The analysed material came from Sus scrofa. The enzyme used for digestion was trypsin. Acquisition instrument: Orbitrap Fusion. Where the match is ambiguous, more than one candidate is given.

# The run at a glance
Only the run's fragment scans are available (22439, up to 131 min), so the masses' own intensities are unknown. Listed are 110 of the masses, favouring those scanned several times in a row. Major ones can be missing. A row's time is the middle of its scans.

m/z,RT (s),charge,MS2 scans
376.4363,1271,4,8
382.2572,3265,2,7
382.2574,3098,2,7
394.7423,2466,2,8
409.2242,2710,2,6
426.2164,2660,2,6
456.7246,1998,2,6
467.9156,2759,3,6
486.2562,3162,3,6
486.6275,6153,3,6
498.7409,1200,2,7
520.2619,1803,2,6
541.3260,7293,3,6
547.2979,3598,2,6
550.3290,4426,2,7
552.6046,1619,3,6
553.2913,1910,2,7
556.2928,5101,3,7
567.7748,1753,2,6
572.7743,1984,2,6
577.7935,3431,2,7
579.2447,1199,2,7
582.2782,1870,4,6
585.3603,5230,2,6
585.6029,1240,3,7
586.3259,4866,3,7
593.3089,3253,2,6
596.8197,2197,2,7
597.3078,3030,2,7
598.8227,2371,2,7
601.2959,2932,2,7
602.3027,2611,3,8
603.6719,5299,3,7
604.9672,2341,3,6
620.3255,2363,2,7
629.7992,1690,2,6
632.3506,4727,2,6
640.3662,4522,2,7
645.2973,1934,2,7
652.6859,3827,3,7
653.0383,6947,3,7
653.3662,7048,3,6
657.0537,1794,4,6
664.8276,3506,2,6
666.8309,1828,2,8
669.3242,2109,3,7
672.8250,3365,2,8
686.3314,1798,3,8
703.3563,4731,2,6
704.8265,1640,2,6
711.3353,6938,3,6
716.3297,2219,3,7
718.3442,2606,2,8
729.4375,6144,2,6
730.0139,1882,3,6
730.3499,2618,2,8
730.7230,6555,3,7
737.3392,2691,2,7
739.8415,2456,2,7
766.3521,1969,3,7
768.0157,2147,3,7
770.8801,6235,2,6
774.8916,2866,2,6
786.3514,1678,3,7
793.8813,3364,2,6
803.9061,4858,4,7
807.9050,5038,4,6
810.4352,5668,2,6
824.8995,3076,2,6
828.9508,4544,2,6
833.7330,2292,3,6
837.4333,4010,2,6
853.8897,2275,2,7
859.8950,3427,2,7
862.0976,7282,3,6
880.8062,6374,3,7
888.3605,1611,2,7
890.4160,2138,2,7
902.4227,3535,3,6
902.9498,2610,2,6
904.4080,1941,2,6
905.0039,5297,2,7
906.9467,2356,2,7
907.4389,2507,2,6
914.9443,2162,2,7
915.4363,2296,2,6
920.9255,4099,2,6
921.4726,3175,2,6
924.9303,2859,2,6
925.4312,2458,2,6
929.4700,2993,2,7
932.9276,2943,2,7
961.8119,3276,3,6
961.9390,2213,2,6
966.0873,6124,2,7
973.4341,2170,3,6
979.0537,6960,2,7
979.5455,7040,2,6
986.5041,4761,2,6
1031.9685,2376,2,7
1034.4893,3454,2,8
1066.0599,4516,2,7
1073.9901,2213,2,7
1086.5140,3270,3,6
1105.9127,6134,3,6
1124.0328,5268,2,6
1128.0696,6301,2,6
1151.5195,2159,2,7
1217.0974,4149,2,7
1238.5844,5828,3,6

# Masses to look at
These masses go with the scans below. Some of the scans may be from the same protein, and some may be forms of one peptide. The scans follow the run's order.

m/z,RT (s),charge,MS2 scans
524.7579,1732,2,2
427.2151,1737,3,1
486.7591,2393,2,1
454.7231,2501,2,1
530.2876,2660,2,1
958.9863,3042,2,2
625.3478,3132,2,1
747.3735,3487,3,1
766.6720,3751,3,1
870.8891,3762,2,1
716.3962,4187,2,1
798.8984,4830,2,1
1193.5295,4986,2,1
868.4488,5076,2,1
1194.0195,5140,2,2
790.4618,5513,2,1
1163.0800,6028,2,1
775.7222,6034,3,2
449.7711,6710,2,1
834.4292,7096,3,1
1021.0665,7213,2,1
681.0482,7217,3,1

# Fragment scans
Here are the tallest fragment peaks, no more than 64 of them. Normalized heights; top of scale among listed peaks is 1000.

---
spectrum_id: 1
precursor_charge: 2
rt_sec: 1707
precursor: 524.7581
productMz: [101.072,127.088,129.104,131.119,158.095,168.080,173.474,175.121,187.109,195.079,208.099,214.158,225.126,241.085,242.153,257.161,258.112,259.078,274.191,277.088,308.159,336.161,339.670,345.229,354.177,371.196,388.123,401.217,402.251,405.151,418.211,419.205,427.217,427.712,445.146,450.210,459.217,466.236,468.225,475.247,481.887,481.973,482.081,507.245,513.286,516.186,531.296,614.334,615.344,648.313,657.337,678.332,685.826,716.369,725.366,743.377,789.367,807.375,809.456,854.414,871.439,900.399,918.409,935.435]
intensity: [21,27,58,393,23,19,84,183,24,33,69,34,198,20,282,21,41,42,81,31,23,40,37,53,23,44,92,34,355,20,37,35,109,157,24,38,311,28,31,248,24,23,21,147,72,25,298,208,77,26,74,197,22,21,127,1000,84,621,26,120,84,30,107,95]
Proposed sequence: LQEM(ox)EGAVR
Confidence: 0.99
Labelled peaks: 175.121 y1, 274.191 y2, 345.229 y3, 402.251 y4, 531.296 y5, 678.332 y6, 339.670 y6^2, 807.375 y7, 935.435 y8, 468.225 y8^2, 242.153 b2, 371.196 b3, 158.095 y1-NH3, 257.161 y2-NH3, 513.286 y5-H2O, 614.334 y6-CH4SO, 743.377 y7-CH4SO, 789.367 y7-H2O, 871.439 y8-CH4SO, 918.409 y8-NH3, 459.217 y8-H2O^2, 225.126 b2-NH3, 214.158 a2, 258.112 int QE, 259.078 int EM(ox)-H2O, 277.088 int EM(ox), 405.151 int QEM(ox), 101.072 immonium Q

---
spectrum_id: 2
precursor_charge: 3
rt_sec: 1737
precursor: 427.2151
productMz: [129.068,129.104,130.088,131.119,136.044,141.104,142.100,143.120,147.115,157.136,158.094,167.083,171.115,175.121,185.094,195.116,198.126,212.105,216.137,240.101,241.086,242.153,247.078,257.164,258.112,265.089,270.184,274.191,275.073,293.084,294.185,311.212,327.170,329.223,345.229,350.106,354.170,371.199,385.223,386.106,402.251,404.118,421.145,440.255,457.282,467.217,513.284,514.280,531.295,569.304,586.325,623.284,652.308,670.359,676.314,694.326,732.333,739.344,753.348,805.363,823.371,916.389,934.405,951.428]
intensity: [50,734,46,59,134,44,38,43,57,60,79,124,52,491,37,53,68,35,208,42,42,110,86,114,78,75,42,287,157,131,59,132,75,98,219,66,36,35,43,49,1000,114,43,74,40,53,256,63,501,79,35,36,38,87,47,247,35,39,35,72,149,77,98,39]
Relative to scan 1, the neutral mass is about 231.12 Da heavier. The peaks in common include scan 1's y1, y2, y3, y4 and y5.
Proposed sequence: SKLQEM(diox)EGAVR
Confidence: 0.90
Labelled peaks: 175.121 y1, 274.191 y2, 345.229 y3, 402.251 y4, 531.295 y5, 694.326 y6, 823.371 y7, 951.428 y8, 216.137 b2, 329.223 b3, 457.282 b4, 586.325 b5, 158.094 y1-NH3, 257.164 y2-NH3, 385.223 y4-NH3, 513.284 y5-H2O, 676.314 y6-H2O, 805.363 y7-H2O, 934.405 y8-NH3, 467.217 y8-H2O^2, 198.126 b2-H2O, 311.212 b3-H2O, 440.255 b4-NH3, 569.304 b5-NH3, 732.333 b6-NH3, 129.068 int GA, 143.120 int AV-CO, 171.115 int AV, 240.101 int QE-H2O, 242.153 int LQ, 258.112 int QE, 265.089 int EM(diox)-CO, 275.073 int EM(diox)-H2O, 293.084 int EM(diox), 350.106 int M(diox)EG, 371.199 int LQE, 421.145 int QEM(diox)

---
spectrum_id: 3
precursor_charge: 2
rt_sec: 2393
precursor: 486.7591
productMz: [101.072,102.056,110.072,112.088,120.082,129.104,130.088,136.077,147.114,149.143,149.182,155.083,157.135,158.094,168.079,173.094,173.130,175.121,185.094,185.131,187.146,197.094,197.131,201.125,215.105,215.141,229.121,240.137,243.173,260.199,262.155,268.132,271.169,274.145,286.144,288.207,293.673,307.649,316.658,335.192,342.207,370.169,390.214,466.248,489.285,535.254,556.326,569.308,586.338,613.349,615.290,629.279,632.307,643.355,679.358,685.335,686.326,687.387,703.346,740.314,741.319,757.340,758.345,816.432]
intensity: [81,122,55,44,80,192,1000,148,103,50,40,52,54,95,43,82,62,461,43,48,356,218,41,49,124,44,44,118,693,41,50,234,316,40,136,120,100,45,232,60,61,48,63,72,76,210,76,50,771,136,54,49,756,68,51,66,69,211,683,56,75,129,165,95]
Proposed sequence: (ac)-ATATPVQSR
Confidence: 0.99
Labelled peaks: 175.121 y1, 262.155 y2, 390.214 y3, 489.285 y4, 586.338 y5, 293.673 y5^2, 687.387 y6, 215.105 b2, 286.144 b3, 158.094 y1-NH3, 569.308 y5-NH3, 335.192 y6-H2O^2, 197.094 b2-H2O, 268.132 b3-H2O, 274.145 int TAT, 101.072 immonium Q, 112.088 immonium R-NH3

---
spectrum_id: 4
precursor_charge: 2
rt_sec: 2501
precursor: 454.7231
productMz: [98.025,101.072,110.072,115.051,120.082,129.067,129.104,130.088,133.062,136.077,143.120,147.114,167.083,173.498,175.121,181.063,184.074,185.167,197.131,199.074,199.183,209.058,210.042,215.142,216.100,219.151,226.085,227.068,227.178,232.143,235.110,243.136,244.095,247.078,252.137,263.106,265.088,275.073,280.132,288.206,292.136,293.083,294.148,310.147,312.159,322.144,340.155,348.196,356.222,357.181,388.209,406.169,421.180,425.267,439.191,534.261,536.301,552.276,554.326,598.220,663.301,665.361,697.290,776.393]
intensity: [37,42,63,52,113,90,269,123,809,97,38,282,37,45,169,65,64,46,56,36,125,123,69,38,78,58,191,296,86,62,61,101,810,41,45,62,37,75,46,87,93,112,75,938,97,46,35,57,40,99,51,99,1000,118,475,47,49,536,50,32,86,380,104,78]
Proposed sequence: DQLIEM(diox)K
Confidence: 0.90
Labelled peaks: 147.114 y1, 310.147 y2, 439.191 y3, 552.276 y4, 665.361 y5, 244.095 b2, 357.181 b3, 129.104 y1-H2O, 130.088 y1-NH3, 292.136 y2-H2O, 421.180 y3-H2O, 534.261 y4-H2O, 776.393 y6-NH3, 388.209 y6-H2O^2, 226.085 b2-H2O, 227.068 b2-NH3, 340.155 b3-NH3, 216.100 a2, 199.183 int LI-CO, 215.142 int IE-CO, 227.178 int LI, 243.136 int IE, 265.088 int EM(diox)-CO, 275.073 int EM(diox)-H2O, 293.083 int EM(diox), 356.222 int LIE, 406.169 int IEM(diox), 101.072 immonium Q

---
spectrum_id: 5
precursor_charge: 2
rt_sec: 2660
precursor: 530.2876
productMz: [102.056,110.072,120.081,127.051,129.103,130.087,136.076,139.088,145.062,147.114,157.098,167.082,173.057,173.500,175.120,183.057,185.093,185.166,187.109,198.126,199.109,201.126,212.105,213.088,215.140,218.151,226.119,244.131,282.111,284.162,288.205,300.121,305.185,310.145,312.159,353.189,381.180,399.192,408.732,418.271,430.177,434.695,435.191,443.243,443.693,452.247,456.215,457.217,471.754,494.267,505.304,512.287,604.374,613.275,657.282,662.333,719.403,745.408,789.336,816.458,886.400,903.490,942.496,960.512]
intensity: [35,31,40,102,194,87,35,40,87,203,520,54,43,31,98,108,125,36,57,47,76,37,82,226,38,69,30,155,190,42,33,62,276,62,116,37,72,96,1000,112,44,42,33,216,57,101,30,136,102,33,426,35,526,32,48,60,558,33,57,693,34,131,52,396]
Proposed sequence: VGSPDVSISAK
Confidence: 0.99
Labelled peaks: 147.114 y1, 218.151 y2, 305.185 y3, 418.271 y4, 505.304 y5, 604.374 y6, 719.403 y7, 816.458 y8, 408.732 y8^2, 903.490 y9, 452.247 y9^2, 960.512 y10, 157.098 b2, 244.131 b3, 456.215 b5, 130.087 y1-NH3, 201.126 y2-NH3, 443.243 y9-H2O^2, 942.496 y10-H2O, 471.754 y10-H2O^2, 139.088 b2-H2O, 226.119 b3-H2O, 129.103 a2, 127.051 int GS-H2O, 145.062 int GS, 167.082 int SP-H2O, 185.093 int SP, 187.109 int VS, 213.088 int PD, 282.111 int SPD-H2O, 300.121 int SPD, 312.159 int PDV, 399.192 int SPDV

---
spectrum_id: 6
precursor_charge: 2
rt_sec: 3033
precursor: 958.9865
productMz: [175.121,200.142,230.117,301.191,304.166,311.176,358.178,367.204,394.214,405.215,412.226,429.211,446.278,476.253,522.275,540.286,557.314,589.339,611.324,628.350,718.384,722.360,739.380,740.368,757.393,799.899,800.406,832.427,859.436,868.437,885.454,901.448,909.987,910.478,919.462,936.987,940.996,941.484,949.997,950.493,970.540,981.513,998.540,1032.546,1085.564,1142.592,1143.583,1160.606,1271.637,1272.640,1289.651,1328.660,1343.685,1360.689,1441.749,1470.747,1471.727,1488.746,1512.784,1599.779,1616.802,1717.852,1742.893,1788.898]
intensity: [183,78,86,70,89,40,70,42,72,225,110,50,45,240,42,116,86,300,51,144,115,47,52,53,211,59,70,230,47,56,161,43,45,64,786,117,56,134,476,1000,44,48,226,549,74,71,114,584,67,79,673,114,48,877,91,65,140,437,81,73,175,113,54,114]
Proposed sequence: KATQQAEQLSNELATER
Confidence: 0.99
Labelled peaks: 175.121 y1, 304.166 y2, 405.215 y3, 476.253 y4, 589.339 y5, 718.384 y6, 832.427 y7, 919.462 y8, 1032.546 y9, 1160.606 y10, 1289.651 y11, 1360.689 y12, 1488.746 y13, 1616.802 y14, 1717.852 y15, 859.436 y15^2, 1788.898 y16, 200.142 b2, 301.191 b3, 557.314 b5, 628.350 b6, 757.393 b7, 885.454 b8, 998.540 b9, 1085.564 b10, 1328.660 b12, 1441.749 b13, 1512.784 b14, 1742.893 b16, 901.448 y8-H2O, 1142.592 y10-H2O, 1143.583 y10-NH3, 1271.637 y11-H2O, 1470.747 y13-H2O, 1471.727 y13-NH3, 1599.779 y14-NH3, 799.899 y14-H2O^2, 412.226 b4-NH3, 540.286 b5-NH3, 611.324 b6-NH3, 739.380 b7-H2O, 740.368 b7-NH3, 981.513 b9-NH3, 970.540 a9, 949.997 precursor-H2O^2, 950.493 precursor-NH3^2, 230.117 int TQ, 358.178 int TQQ, 800.406 y14-H2O^2 M+1, 1272.640 y11-H2O M+1

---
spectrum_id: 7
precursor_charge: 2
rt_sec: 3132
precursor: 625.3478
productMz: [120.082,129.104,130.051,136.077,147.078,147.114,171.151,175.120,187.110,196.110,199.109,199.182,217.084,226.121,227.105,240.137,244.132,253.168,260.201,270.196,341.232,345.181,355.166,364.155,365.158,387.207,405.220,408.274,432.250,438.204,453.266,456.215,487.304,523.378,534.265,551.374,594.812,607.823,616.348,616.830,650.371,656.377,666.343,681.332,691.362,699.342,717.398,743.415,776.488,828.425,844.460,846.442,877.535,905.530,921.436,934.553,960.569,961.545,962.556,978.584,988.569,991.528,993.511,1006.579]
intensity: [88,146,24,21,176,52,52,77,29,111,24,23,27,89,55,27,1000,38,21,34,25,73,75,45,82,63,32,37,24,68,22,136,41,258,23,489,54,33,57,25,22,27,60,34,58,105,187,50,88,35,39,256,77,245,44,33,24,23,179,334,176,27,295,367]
Proposed sequence: LRAPIPQETPQ
Confidence: 0.99
Labelled peaks: 147.078 y1, 244.132 y2, 345.181 y3, 699.342 y6, 270.196 b2, 341.232 b3, 551.374 b5, 776.488 b7, 905.530 b8, 453.266 b8^2, 1006.579 b9, 130.051 y1-NH3, 226.121 y2-H2O, 227.105 y2-NH3, 456.215 y4-H2O, 681.332 y6-H2O, 253.168 b2-NH3, 988.569 b9-H2O, 523.378 a5, 877.535 a8, 978.584 a9, 616.348 precursor-H2O^2, 199.109 int TP, 355.166 int PQE

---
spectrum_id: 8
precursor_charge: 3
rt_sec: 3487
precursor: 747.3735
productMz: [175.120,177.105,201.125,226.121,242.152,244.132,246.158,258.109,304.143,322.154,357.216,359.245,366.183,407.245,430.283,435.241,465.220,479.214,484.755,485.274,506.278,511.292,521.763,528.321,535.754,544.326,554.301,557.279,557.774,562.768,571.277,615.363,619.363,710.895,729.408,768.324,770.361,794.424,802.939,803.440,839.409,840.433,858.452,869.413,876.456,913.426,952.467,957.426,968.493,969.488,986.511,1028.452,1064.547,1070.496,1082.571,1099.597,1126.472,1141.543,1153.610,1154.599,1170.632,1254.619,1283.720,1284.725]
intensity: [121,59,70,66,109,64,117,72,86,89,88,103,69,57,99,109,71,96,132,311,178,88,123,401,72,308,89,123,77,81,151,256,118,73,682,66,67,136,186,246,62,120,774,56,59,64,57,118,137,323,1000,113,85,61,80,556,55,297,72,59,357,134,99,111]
Proposed sequence: IDKQC(triox)PSHLAIQENANALAR
Confidence: 0.90
Labelled peaks: 175.120 y1, 246.158 y2, 359.245 y3, 430.283 y4, 544.326 y5, 615.363 y6, 729.408 y7, 858.452 y8, 986.511 y9, 1099.597 y10, 1170.632 y11, 1283.720 y12, 710.895 y13^2, 802.939 y15^2, 357.216 b3, 485.274 b4, 957.426 b8, 479.214 b8^2, 1070.496 b9, 535.754 b9^2, 1141.543 b10, 571.277 b10^2, 1254.619 b11, 840.433 y8-H2O, 968.493 y9-H2O, 969.488 y9-NH3, 484.755 y9-H2O^2, 1082.571 y10-NH3, 1153.610 y11-NH3, 794.424 y15-NH3^2, 562.768 b10-NH3^2, 201.125 a2, 242.152 int IQ, 244.132 int DK, 258.109 int QE, 304.143 int PSH-H2O, 322.154 int PSH, 435.241 int PSHL, 506.278 int PSHLA, 619.363 int PSHLAI, 803.440 y15^2 M+1, 1284.725 y12 M+1

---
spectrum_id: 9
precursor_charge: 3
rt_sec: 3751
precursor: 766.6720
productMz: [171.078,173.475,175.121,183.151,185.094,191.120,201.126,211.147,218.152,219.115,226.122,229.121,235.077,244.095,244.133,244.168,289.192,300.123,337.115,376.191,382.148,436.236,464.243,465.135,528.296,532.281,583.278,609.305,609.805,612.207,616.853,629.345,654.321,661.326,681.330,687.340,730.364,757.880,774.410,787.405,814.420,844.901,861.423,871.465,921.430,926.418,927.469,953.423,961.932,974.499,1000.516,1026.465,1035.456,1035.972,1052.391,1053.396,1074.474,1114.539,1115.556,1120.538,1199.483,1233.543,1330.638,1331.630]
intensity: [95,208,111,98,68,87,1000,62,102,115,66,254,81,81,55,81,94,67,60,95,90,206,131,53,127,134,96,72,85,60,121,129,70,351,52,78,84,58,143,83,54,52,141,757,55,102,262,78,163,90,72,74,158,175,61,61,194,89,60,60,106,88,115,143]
Proposed sequence: DIFAM(diox)DDKSENEPIENEAAK
Confidence: 0.90
Labelled peaks: 218.152 y2, 289.192 y3, 532.281 y5, 661.326 y6, 774.410 y7, 871.465 y8, 436.236 y8^2, 1000.516 y9, 1114.539 y10, 1330.638 y12, 844.901 y15^2, 926.418 y16^2, 961.932 y17^2, 1035.456 y18^2, 229.121 b2, 376.191 b3, 953.423 y17-NH3^2, 1026.465 y18-H2O^2, 201.126 a2, 183.151 int PI-CO, 191.120 int FA-CO, 211.147 int PI, 219.115 int FA, 235.077 int AM(diox), 244.095 int EN, 244.133 int DK, 382.148 int FAM(diox), 465.135 int AM(diox)DD, 583.278 int PIENE, 654.321 int PIENEA, 1331.630 y12 M+1

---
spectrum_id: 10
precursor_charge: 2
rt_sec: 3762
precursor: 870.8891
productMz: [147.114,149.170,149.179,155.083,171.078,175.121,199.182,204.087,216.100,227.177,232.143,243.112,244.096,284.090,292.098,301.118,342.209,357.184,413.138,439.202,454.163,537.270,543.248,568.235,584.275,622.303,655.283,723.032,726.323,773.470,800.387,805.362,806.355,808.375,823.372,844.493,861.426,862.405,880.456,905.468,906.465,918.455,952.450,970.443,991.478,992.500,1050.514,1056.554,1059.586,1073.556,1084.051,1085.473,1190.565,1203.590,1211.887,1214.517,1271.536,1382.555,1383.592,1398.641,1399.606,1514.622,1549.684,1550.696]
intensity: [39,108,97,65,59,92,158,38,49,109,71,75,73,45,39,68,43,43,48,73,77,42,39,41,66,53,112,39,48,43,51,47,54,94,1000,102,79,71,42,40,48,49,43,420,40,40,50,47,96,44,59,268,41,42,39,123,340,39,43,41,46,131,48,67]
Proposed sequence: ILDQGEDFPASEM(diox)TR
Confidence: 0.90
Labelled peaks: 175.121 y1, 439.202 y3, 655.283 y5, 726.323 y6, 823.372 y7, 970.443 y8, 1085.473 y9, 1214.517 y10, 1271.536 y11, 1399.606 y12, 1514.622 y13, 227.177 b2, 342.209 b3, 805.362 y7-H2O, 806.355 y7-NH3, 1382.555 y12-NH3, 199.182 a2, 216.100 int DQ-CO, 244.096 int DQ, 301.118 int DQG, 357.184 int LDQ

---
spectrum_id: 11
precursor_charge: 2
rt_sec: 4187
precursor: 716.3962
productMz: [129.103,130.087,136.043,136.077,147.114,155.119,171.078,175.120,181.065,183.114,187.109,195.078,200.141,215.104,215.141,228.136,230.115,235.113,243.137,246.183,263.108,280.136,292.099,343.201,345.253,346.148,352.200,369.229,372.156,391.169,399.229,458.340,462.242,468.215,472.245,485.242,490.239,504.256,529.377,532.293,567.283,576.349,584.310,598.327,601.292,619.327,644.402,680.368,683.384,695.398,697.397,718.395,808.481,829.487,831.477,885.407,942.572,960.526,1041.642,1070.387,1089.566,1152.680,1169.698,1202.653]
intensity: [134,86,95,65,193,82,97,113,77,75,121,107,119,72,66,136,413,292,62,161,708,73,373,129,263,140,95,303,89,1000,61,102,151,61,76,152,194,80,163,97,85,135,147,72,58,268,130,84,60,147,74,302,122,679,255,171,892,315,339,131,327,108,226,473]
Proposed sequence: VM(diox)QVLNADAIVVK
Confidence: 0.90
Labelled peaks: 147.114 y1, 246.183 y2, 345.253 y3, 458.340 y4, 529.377 y5, 644.402 y6, 829.487 y8, 942.572 y9, 1041.642 y10, 1169.698 y11, 263.108 b2, 391.169 b3, 490.239 b4, 129.103 y1-H2O, 130.087 y1-NH3, 1152.680 y11-NH3, 576.349 y11-H2O^2, 235.113 a2, 462.242 a4, 200.141 int QV-CO, 228.136 int QV, 292.099 int M(diox)Q, 372.156 int NADA, 399.229 int DAIV, 504.256 int M(diox)QVL

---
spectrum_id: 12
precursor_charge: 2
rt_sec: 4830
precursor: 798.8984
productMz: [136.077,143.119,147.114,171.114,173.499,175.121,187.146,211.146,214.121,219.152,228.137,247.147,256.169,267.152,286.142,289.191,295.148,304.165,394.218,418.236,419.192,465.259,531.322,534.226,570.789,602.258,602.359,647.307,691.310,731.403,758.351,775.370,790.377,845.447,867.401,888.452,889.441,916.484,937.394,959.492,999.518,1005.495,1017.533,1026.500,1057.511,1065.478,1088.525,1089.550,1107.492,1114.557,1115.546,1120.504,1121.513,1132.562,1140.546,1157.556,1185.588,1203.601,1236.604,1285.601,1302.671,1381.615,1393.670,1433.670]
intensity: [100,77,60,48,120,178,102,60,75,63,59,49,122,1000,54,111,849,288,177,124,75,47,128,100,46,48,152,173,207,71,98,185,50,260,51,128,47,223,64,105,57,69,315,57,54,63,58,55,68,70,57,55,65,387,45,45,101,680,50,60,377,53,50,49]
Proposed sequence: FFVADTANEALEAAK
Confidence: 0.99
Labelled peaks: 147.114 y1, 289.191 y3, 418.236 y4, 531.322 y5, 602.359 y6, 731.403 y7, 845.447 y8, 916.484 y9, 1017.533 y10, 1132.562 y11, 1203.601 y12, 1302.671 y13, 295.148 b2, 394.218 b3, 465.259 b4, 999.518 y10-H2O, 1114.557 y11-H2O, 1115.546 y11-NH3, 1185.588 y12-H2O, 1433.670 b14-NH3, 267.152 a2, 143.119 int VA-CO, 171.114 int VA, 219.152 int FV-CO, 247.147 int FV, 286.142 int VAD
Probably co-isolated: VGVVQYSHEGTFEAIQLDDER/3 at m/z 798.05, with 175.121 y1, 256.169 b3, 304.165 y2, 419.192 y3, 534.226 y4, 647.307 y5, 775.370 y6, 888.452 y7, 959.492 y8, 1393.670 y12

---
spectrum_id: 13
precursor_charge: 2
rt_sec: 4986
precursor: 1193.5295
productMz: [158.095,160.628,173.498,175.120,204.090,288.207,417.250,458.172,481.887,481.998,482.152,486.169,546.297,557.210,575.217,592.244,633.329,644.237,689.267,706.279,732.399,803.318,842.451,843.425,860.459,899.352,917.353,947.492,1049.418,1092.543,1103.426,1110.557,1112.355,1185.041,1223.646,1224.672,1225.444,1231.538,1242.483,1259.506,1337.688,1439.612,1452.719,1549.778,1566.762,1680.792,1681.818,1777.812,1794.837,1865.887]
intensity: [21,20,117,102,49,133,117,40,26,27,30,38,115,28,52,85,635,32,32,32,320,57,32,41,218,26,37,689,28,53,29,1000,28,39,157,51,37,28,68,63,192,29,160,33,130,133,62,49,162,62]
Proposed sequence: GDFSNANNNDNIYSQVSEELR
Confidence: 0.99
Labelled peaks: 175.120 y1, 288.207 y2, 417.250 y3, 546.297 y4, 633.329 y5, 732.399 y6, 860.459 y7, 947.492 y8, 1110.557 y9, 1223.646 y10, 1337.688 y11, 1452.719 y12, 1566.762 y13, 1680.792 y14, 1794.837 y15, 1865.887 y16, 592.244 b6, 1439.612 b13, 158.095 y1-NH3, 842.451 y7-H2O, 843.425 y7-NH3, 1092.543 y9-H2O, 1777.812 y15-NH3, 575.217 b6-NH3, 689.267 b7-NH3, 917.353 b9-NH3, 1259.506 b12-NH3, 1185.041 precursor-NH3^2, 458.172 int NNND

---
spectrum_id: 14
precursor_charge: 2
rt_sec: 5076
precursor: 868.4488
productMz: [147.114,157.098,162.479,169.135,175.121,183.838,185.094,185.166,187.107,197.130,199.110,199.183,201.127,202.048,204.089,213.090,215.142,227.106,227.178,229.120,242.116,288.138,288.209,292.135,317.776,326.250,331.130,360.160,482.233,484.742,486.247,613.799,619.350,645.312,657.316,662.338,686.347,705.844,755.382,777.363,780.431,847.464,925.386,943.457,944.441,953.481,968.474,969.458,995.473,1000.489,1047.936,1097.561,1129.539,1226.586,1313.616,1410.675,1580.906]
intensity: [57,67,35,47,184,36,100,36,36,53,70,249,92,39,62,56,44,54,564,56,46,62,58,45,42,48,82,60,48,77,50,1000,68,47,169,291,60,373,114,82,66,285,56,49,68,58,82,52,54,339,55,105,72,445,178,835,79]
Proposed sequence: LLVPSPEGM(diox)SEIYLR
Confidence: 0.90
Labelled peaks: 175.121 y1, 288.209 y2, 780.431 y6, 943.457 y7, 1000.489 y8, 1129.539 y9, 1226.586 y10, 613.799 y10^2, 1313.616 y11, 657.316 y11^2, 1410.675 y12, 705.844 y12^2, 755.382 y13^2, 227.178 b2, 326.250 b3, 199.183 a2, 157.098 int PS-CO, 169.135 int VP-CO, 185.094 int PS, 197.130 int VP, 199.110 int PE-CO, 227.106 int PE

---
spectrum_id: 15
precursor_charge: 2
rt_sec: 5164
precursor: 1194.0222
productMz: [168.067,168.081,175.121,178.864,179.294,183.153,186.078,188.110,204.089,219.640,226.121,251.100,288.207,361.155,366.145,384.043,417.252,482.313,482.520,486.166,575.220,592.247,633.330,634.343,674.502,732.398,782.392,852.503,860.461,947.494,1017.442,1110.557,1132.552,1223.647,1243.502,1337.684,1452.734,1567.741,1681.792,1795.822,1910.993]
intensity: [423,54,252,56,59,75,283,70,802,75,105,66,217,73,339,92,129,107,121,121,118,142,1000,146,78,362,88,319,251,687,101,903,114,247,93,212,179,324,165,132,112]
Against scan 13, the neutral mass is about 0.99 Da heavier. Shared peaks include scan 13's y3, y5, y6, y7, y8, y9, y10 and y11. Moved by the same mass: scan 13's y13 to 1567.741, y14 to 1681.792, y15 to 1795.822.
Proposed sequence: GDFSNANNN(deam)DNIYSQVSEELR
Confidence: 0.95
Labelled peaks: 175.121 y1, 288.207 y2, 417.252 y3, 633.330 y5, 732.398 y6, 860.461 y7, 947.494 y8, 1110.557 y9, 1223.647 y10, 1337.684 y11, 1567.741 y13, 1681.792 y14, 1795.822 y15, 592.247 b6, 575.220 b6-NH3

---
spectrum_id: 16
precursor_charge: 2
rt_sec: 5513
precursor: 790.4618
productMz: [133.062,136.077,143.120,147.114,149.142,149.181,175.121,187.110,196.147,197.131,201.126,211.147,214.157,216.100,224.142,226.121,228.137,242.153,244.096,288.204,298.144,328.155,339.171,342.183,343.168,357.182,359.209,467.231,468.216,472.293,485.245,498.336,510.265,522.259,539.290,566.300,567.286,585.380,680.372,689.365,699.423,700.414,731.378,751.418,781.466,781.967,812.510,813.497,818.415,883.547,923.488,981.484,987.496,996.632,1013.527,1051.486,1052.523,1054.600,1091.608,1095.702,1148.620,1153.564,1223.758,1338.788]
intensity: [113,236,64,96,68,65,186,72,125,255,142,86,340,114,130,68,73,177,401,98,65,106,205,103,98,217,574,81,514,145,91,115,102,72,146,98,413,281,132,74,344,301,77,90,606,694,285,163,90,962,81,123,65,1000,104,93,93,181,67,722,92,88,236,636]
Proposed sequence: QLDQVIAINLLPSR
Confidence: 0.99
Labelled peaks: 175.121 y1, 359.209 y3, 472.293 y4, 585.380 y5, 699.423 y6, 812.510 y7, 883.547 y8, 996.632 y9, 1095.702 y10, 1223.758 y11, 1338.788 y12, 242.153 b2, 357.182 b3, 485.245 b4, 342.183 y3-NH3, 224.142 b2-H2O, 339.171 b3-H2O, 467.231 b4-H2O, 468.216 b4-NH3, 566.300 b5-H2O, 567.286 b5-NH3, 680.372 b6-NH3, 214.157 a2, 781.466 precursor-H2O^2, 211.147 int LP, 216.100 int DQ-CO, 228.137 int QV, 244.096 int DQ, 343.168 int DQV, 781.967 precursor-H2O^2 M+1

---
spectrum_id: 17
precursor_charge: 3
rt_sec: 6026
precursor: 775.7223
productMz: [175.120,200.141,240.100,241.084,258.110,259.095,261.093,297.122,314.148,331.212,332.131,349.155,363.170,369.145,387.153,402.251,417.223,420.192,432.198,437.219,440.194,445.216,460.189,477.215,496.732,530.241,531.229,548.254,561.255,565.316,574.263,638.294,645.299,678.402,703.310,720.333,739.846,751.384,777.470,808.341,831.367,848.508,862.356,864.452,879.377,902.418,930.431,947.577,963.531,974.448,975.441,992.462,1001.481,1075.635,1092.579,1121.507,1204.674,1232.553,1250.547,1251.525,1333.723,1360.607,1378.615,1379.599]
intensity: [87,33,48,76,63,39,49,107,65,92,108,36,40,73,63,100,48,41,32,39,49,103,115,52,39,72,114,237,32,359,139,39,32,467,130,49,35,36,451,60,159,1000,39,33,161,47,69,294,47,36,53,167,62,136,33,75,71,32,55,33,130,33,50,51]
Proposed sequence: QGQYAPM(diox)AIEEQVAVIYAGVR
Confidence: 0.90
Labelled peaks: 175.120 y1, 331.212 y3, 402.251 y4, 565.316 y5, 678.402 y6, 777.470 y7, 848.508 y8, 947.577 y9, 1075.635 y10, 1204.674 y11, 1333.723 y12, 314.148 b3, 477.215 b4, 548.254 b5, 808.341 b7, 879.377 b8, 992.462 b9, 1121.507 b10, 1250.547 b11, 1378.615 b12, 297.122 b3-NH3, 460.189 b4-NH3, 530.241 b5-H2O, 531.229 b5-NH3, 862.356 b8-NH3, 974.448 b9-H2O, 975.441 b9-NH3, 1360.607 b12-H2O, 240.100 int EQ-H2O, 241.084 int EE-H2O, 258.110 int EQ, 259.095 int EE, 261.093 int PM(diox), 332.131 int APM(diox), 349.155 int GQY, 363.170 int QYA, 369.145 int EEQ-H2O, 387.153 int EEQ, 420.192 int GQYA, 445.216 int PM(diox)AI, 574.263 int PM(diox)AIE, 703.310 int PM(diox)AIEE

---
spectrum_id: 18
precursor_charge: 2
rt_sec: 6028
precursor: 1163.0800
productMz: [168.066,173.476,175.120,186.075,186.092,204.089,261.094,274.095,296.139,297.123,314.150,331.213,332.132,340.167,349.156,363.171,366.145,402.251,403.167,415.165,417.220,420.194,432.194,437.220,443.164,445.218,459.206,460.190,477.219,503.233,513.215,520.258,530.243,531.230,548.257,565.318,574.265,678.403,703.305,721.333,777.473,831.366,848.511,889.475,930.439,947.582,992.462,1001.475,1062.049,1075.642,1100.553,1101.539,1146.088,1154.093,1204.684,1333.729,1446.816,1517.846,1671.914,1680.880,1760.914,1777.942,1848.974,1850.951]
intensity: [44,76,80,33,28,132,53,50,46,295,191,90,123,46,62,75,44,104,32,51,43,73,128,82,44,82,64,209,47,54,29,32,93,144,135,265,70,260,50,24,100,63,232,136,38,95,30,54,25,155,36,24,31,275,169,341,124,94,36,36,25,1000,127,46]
Same neutral mass as scan 17, in a different charge state and at about the same time. Recurring here: scan 17's y5, y6, y7, y8, y9, y10, y11 and y12.
Proposed sequence: QGQYAPM(diox)AIEEQVAVIYAGVR
Confidence: 0.90
Labelled peaks: 175.120 y1, 331.213 y3, 402.251 y4, 565.318 y5, 678.403 y6, 777.473 y7, 848.511 y8, 947.582 y9, 1075.642 y10, 1204.684 y11, 1333.729 y12, 1446.816 y13, 1517.846 y14, 1680.880 y15, 1777.942 y16, 889.475 y16^2, 1848.974 y17, 186.092 b2, 314.150 b3, 477.219 b4, 548.257 b5, 992.462 b9, 1760.914 y16-NH3, 1062.049 y19-NH3^2, 296.139 b3-H2O, 297.123 b3-NH3, 459.206 b4-H2O, 460.190 b4-NH3, 530.243 b5-H2O, 531.230 b5-NH3, 520.258 a5, 1154.093 precursor-H2O^2, 261.094 int PM(diox), 332.132 int APM(diox), 349.156 int GQY, 363.171 int QYA, 403.167 int APM(diox)A, 420.194 int GQYA, 445.218 int PM(diox)AI, 574.265 int PM(diox)AIE, 703.305 int PM(diox)AIEE

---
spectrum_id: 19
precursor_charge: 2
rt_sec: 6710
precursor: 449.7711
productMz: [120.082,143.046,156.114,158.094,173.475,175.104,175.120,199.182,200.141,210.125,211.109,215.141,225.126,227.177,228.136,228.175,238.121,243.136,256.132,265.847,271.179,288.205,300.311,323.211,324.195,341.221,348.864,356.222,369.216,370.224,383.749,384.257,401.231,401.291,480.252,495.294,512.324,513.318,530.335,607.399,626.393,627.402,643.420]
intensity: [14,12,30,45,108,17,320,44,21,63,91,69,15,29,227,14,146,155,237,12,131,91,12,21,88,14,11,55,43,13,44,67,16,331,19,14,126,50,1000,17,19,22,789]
Proposed sequence: (fo)-NIIELLR
Confidence: 0.85
Labelled peaks: 175.120 y1, 288.205 y2, 401.291 y3, 530.335 y4, 643.420 y5, 143.046 b1, 256.132 b2, 369.216 b3, 158.094 y1-NH3, 271.179 y2-NH3, 512.324 y4-H2O, 626.393 y5-NH3, 238.121 b2-H2O, 480.252 b4-H2O, 228.136 a2, 341.221 a3, 199.182 int II-CO, 215.141 int IE-CO, 225.126 int IE-H2O, 227.177 int II, 243.136 int IE, 356.222 int IIE

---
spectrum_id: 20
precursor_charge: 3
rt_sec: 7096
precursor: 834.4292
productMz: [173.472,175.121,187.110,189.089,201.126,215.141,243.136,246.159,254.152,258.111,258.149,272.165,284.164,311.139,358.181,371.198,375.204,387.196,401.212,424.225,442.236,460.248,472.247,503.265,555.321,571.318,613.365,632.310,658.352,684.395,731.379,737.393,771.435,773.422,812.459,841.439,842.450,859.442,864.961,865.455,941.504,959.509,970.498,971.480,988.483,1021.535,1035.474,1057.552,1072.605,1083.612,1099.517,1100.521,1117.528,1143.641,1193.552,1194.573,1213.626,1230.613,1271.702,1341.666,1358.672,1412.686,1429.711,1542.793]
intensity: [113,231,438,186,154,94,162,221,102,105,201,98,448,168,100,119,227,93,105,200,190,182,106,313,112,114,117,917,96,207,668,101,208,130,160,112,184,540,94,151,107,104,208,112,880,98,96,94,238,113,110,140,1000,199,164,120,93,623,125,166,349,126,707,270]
Proposed sequence: STISALEAK(cm)IAQLEEQVEQEAR
Confidence: 0.75
Labelled peaks: 175.121 y1, 246.159 y2, 375.204 y3, 503.265 y4, 632.310 y5, 731.379 y6, 859.442 y7, 988.483 y8, 1117.528 y9, 1230.613 y10, 1358.672 y11, 1429.711 y12, 1542.793 y13, 864.961 y14^2, 1021.535 y17^2, 189.089 b2, 460.248 b5, 773.422 b8, 959.509 b9, 1072.605 b10, 1143.641 b11, 1271.702 b12, 358.181 y3-NH3, 1099.517 y9-H2O, 1412.686 y12-NH3, 284.164 b3-H2O, 371.198 b4-H2O, 442.236 b5-H2O, 555.321 b6-H2O, 941.504 b9-H2O, 201.126 int IS, 215.141 int TI, 243.136 int LE, 254.152 int ISA-H2O, 258.111 int EQ, 258.149 int AK(cm), 272.165 int ISA, 387.196 int EAK(cm), 401.212 int SALE, 865.455 y14^2 M+1, 1100.521 y9-H2O M+1

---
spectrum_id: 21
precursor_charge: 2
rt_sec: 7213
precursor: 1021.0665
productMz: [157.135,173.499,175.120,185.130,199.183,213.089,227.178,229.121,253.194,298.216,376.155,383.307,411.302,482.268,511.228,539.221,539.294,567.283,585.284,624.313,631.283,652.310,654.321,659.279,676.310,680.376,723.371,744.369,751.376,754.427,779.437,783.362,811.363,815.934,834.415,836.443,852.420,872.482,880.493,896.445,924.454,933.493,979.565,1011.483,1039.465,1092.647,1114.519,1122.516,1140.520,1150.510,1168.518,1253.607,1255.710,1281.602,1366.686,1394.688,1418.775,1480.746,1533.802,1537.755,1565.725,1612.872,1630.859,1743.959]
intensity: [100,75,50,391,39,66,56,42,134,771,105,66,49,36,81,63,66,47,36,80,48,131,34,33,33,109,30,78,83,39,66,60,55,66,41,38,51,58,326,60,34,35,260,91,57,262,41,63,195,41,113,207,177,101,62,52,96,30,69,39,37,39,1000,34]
Proposed sequence: ALLLPDYYLVTVM(diox)LSGIK
Confidence: 0.85
Labelled peaks: 680.376 y6, 779.437 y7, 880.493 y8, 979.565 y9, 1092.647 y10, 1255.710 y11, 1418.775 y12, 1533.802 y13, 1630.859 y14, 815.934 y14^2, 1743.959 y15, 872.482 y15^2, 185.130 b2, 298.216 b3, 411.302 b4, 157.135 a2, 383.307 a4, 199.183 int LL-CO, 213.089 int PD, 227.178 int LL, 376.155 int PDY, 539.221 int PDYY, 539.294 int YYLV, 652.310 int PDYYL, 751.376 int PDYYLV

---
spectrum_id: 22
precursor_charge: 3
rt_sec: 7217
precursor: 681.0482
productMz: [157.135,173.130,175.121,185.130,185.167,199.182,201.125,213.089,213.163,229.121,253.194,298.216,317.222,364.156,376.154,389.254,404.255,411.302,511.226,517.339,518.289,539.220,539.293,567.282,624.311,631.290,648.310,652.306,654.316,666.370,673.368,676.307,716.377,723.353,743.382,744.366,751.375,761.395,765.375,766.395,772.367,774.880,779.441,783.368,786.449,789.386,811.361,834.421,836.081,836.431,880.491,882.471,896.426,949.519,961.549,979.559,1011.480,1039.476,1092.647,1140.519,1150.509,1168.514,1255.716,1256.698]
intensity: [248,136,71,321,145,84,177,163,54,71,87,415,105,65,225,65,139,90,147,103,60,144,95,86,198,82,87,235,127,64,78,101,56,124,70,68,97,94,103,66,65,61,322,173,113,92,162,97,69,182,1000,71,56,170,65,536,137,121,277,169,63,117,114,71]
Same neutral mass as scan 21, at another charge and at about the same time. Recurring here: that scan's b2, b3, b4, y7, y8, y9, y10 and y11.
Proposed sequence: ALLLPDYYLVTVM(diox)LSGIK
Confidence: 0.90
Labelled peaks: 317.222 y3, 404.255 y4, 517.339 y5, 779.441 y7, 880.491 y8, 979.559 y9, 1092.647 y10, 1255.716 y11, 185.130 b2, 298.216 b3, 411.302 b4, 786.449 b7, 949.519 b8, 961.549 y9-H2O, 157.135 a2, 173.130 int VT-CO, 185.167 int LV-CO, 201.125 int VT, 213.089 int PD, 213.163 int LV, 364.156 int TVM(diox), 376.154 int PDY, 539.220 int PDYY, 539.293 int YYLV, 652.306 int PDYYL, 751.375 int PDYYLV

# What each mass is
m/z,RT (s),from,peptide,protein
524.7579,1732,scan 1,LQEM(ox)EGAVR,Myosin-11 (A0A8D1AHE1)
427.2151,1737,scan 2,SKLQEM(diox)EGAVR,Myosin-11 (A0A8D1AHE1)
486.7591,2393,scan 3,(ac)-ATATPVQSR,LMNB1
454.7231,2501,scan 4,DQLIEM(diox)K,Fibrinogen alpha chain (A0A8D1JIP8)
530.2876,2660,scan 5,VGSPDVSISAK,AHNAK
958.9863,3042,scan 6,KATQQAEQLSNELATER,Myosin-11 (A0A8D1AHE1)
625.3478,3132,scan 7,LRAPIPQETPQ,Myosin-11 (A0A8D1AHE1)
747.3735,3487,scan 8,IDKQC(triox)PSHLAIQENANALAR,ALDOB
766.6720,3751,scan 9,DIFAM(diox)DDKSENEPIENEAAK,SUCLG2
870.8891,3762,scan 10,ILDQGEDFPASEM(diox)TR,ERP29
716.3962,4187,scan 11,VM(diox)QVLNADAIVVK,SND1
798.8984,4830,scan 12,FFVADTANEALEAAK,SUCLG2
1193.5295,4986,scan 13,GDFSNANNNDNIYSQVSEELR,Fibrinogen alpha chain (A0A8D1JIP8)
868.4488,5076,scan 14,LLVPSPEGM(diox)SEIYLR,FERMT3
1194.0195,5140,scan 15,GDFSNANNN(deam)DNIYSQVSEELR,Fibrinogen alpha chain (A0A8D1JIP8)
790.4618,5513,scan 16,QLDQVIAINLLPSR,Fibrinogen alpha chain (A0A8D1JIP8)
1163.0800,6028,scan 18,QGQYAPM(diox)AIEEQVAVIYAGVR,ATP5F1A
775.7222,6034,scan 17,QGQYAPM(diox)AIEEQVAVIYAGVR,ATP5F1A
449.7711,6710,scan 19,(fo)-NIIELLR,Fibrinogen alpha chain (A0A8D1JIP8)
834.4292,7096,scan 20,STISALEAK(cm)IAQLEEQVEQEAR (uncertain),"Myosin-11 (A0A8D1AHE1), if the peptide is right"
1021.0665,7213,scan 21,ALLLPDYYLVTVM(diox)LSGIK,SND1
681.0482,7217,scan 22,ALLLPDYYLVTVM(diox)LSGIK,SND1

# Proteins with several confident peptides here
- Scans 1, 2, 6 and 7: 4 peptides of Myosin-11 (A0A8D1AHE1). These scans cover residues 1713-1729, 1751-1761 and 1880-1890 of its 1890 residues. Scan 20 may belong here too.
- Scans 4, 13, 15, 16 and 19: 4 peptides of Fibrinogen alpha chain (A0A8D1JIP8). These scans cover residues 109-136, 162-168 and 204-217 of its 923 residues.
- Scans 9 and 12: 2 peptides of Succinate--CoA ligase [GDP-forming] subunit beta, mitochondrial (SUCLG2, P53590). These scans cover residues 60-74 and 273-292 of its 433 residues.
- Scans 11, 21 and 22: 2 peptides of Staphylococcal nuclease domain-containing protein (SND1, A0A8D1MXM2). These scans cover residues 210-227 and 347-359 of its 910 residues.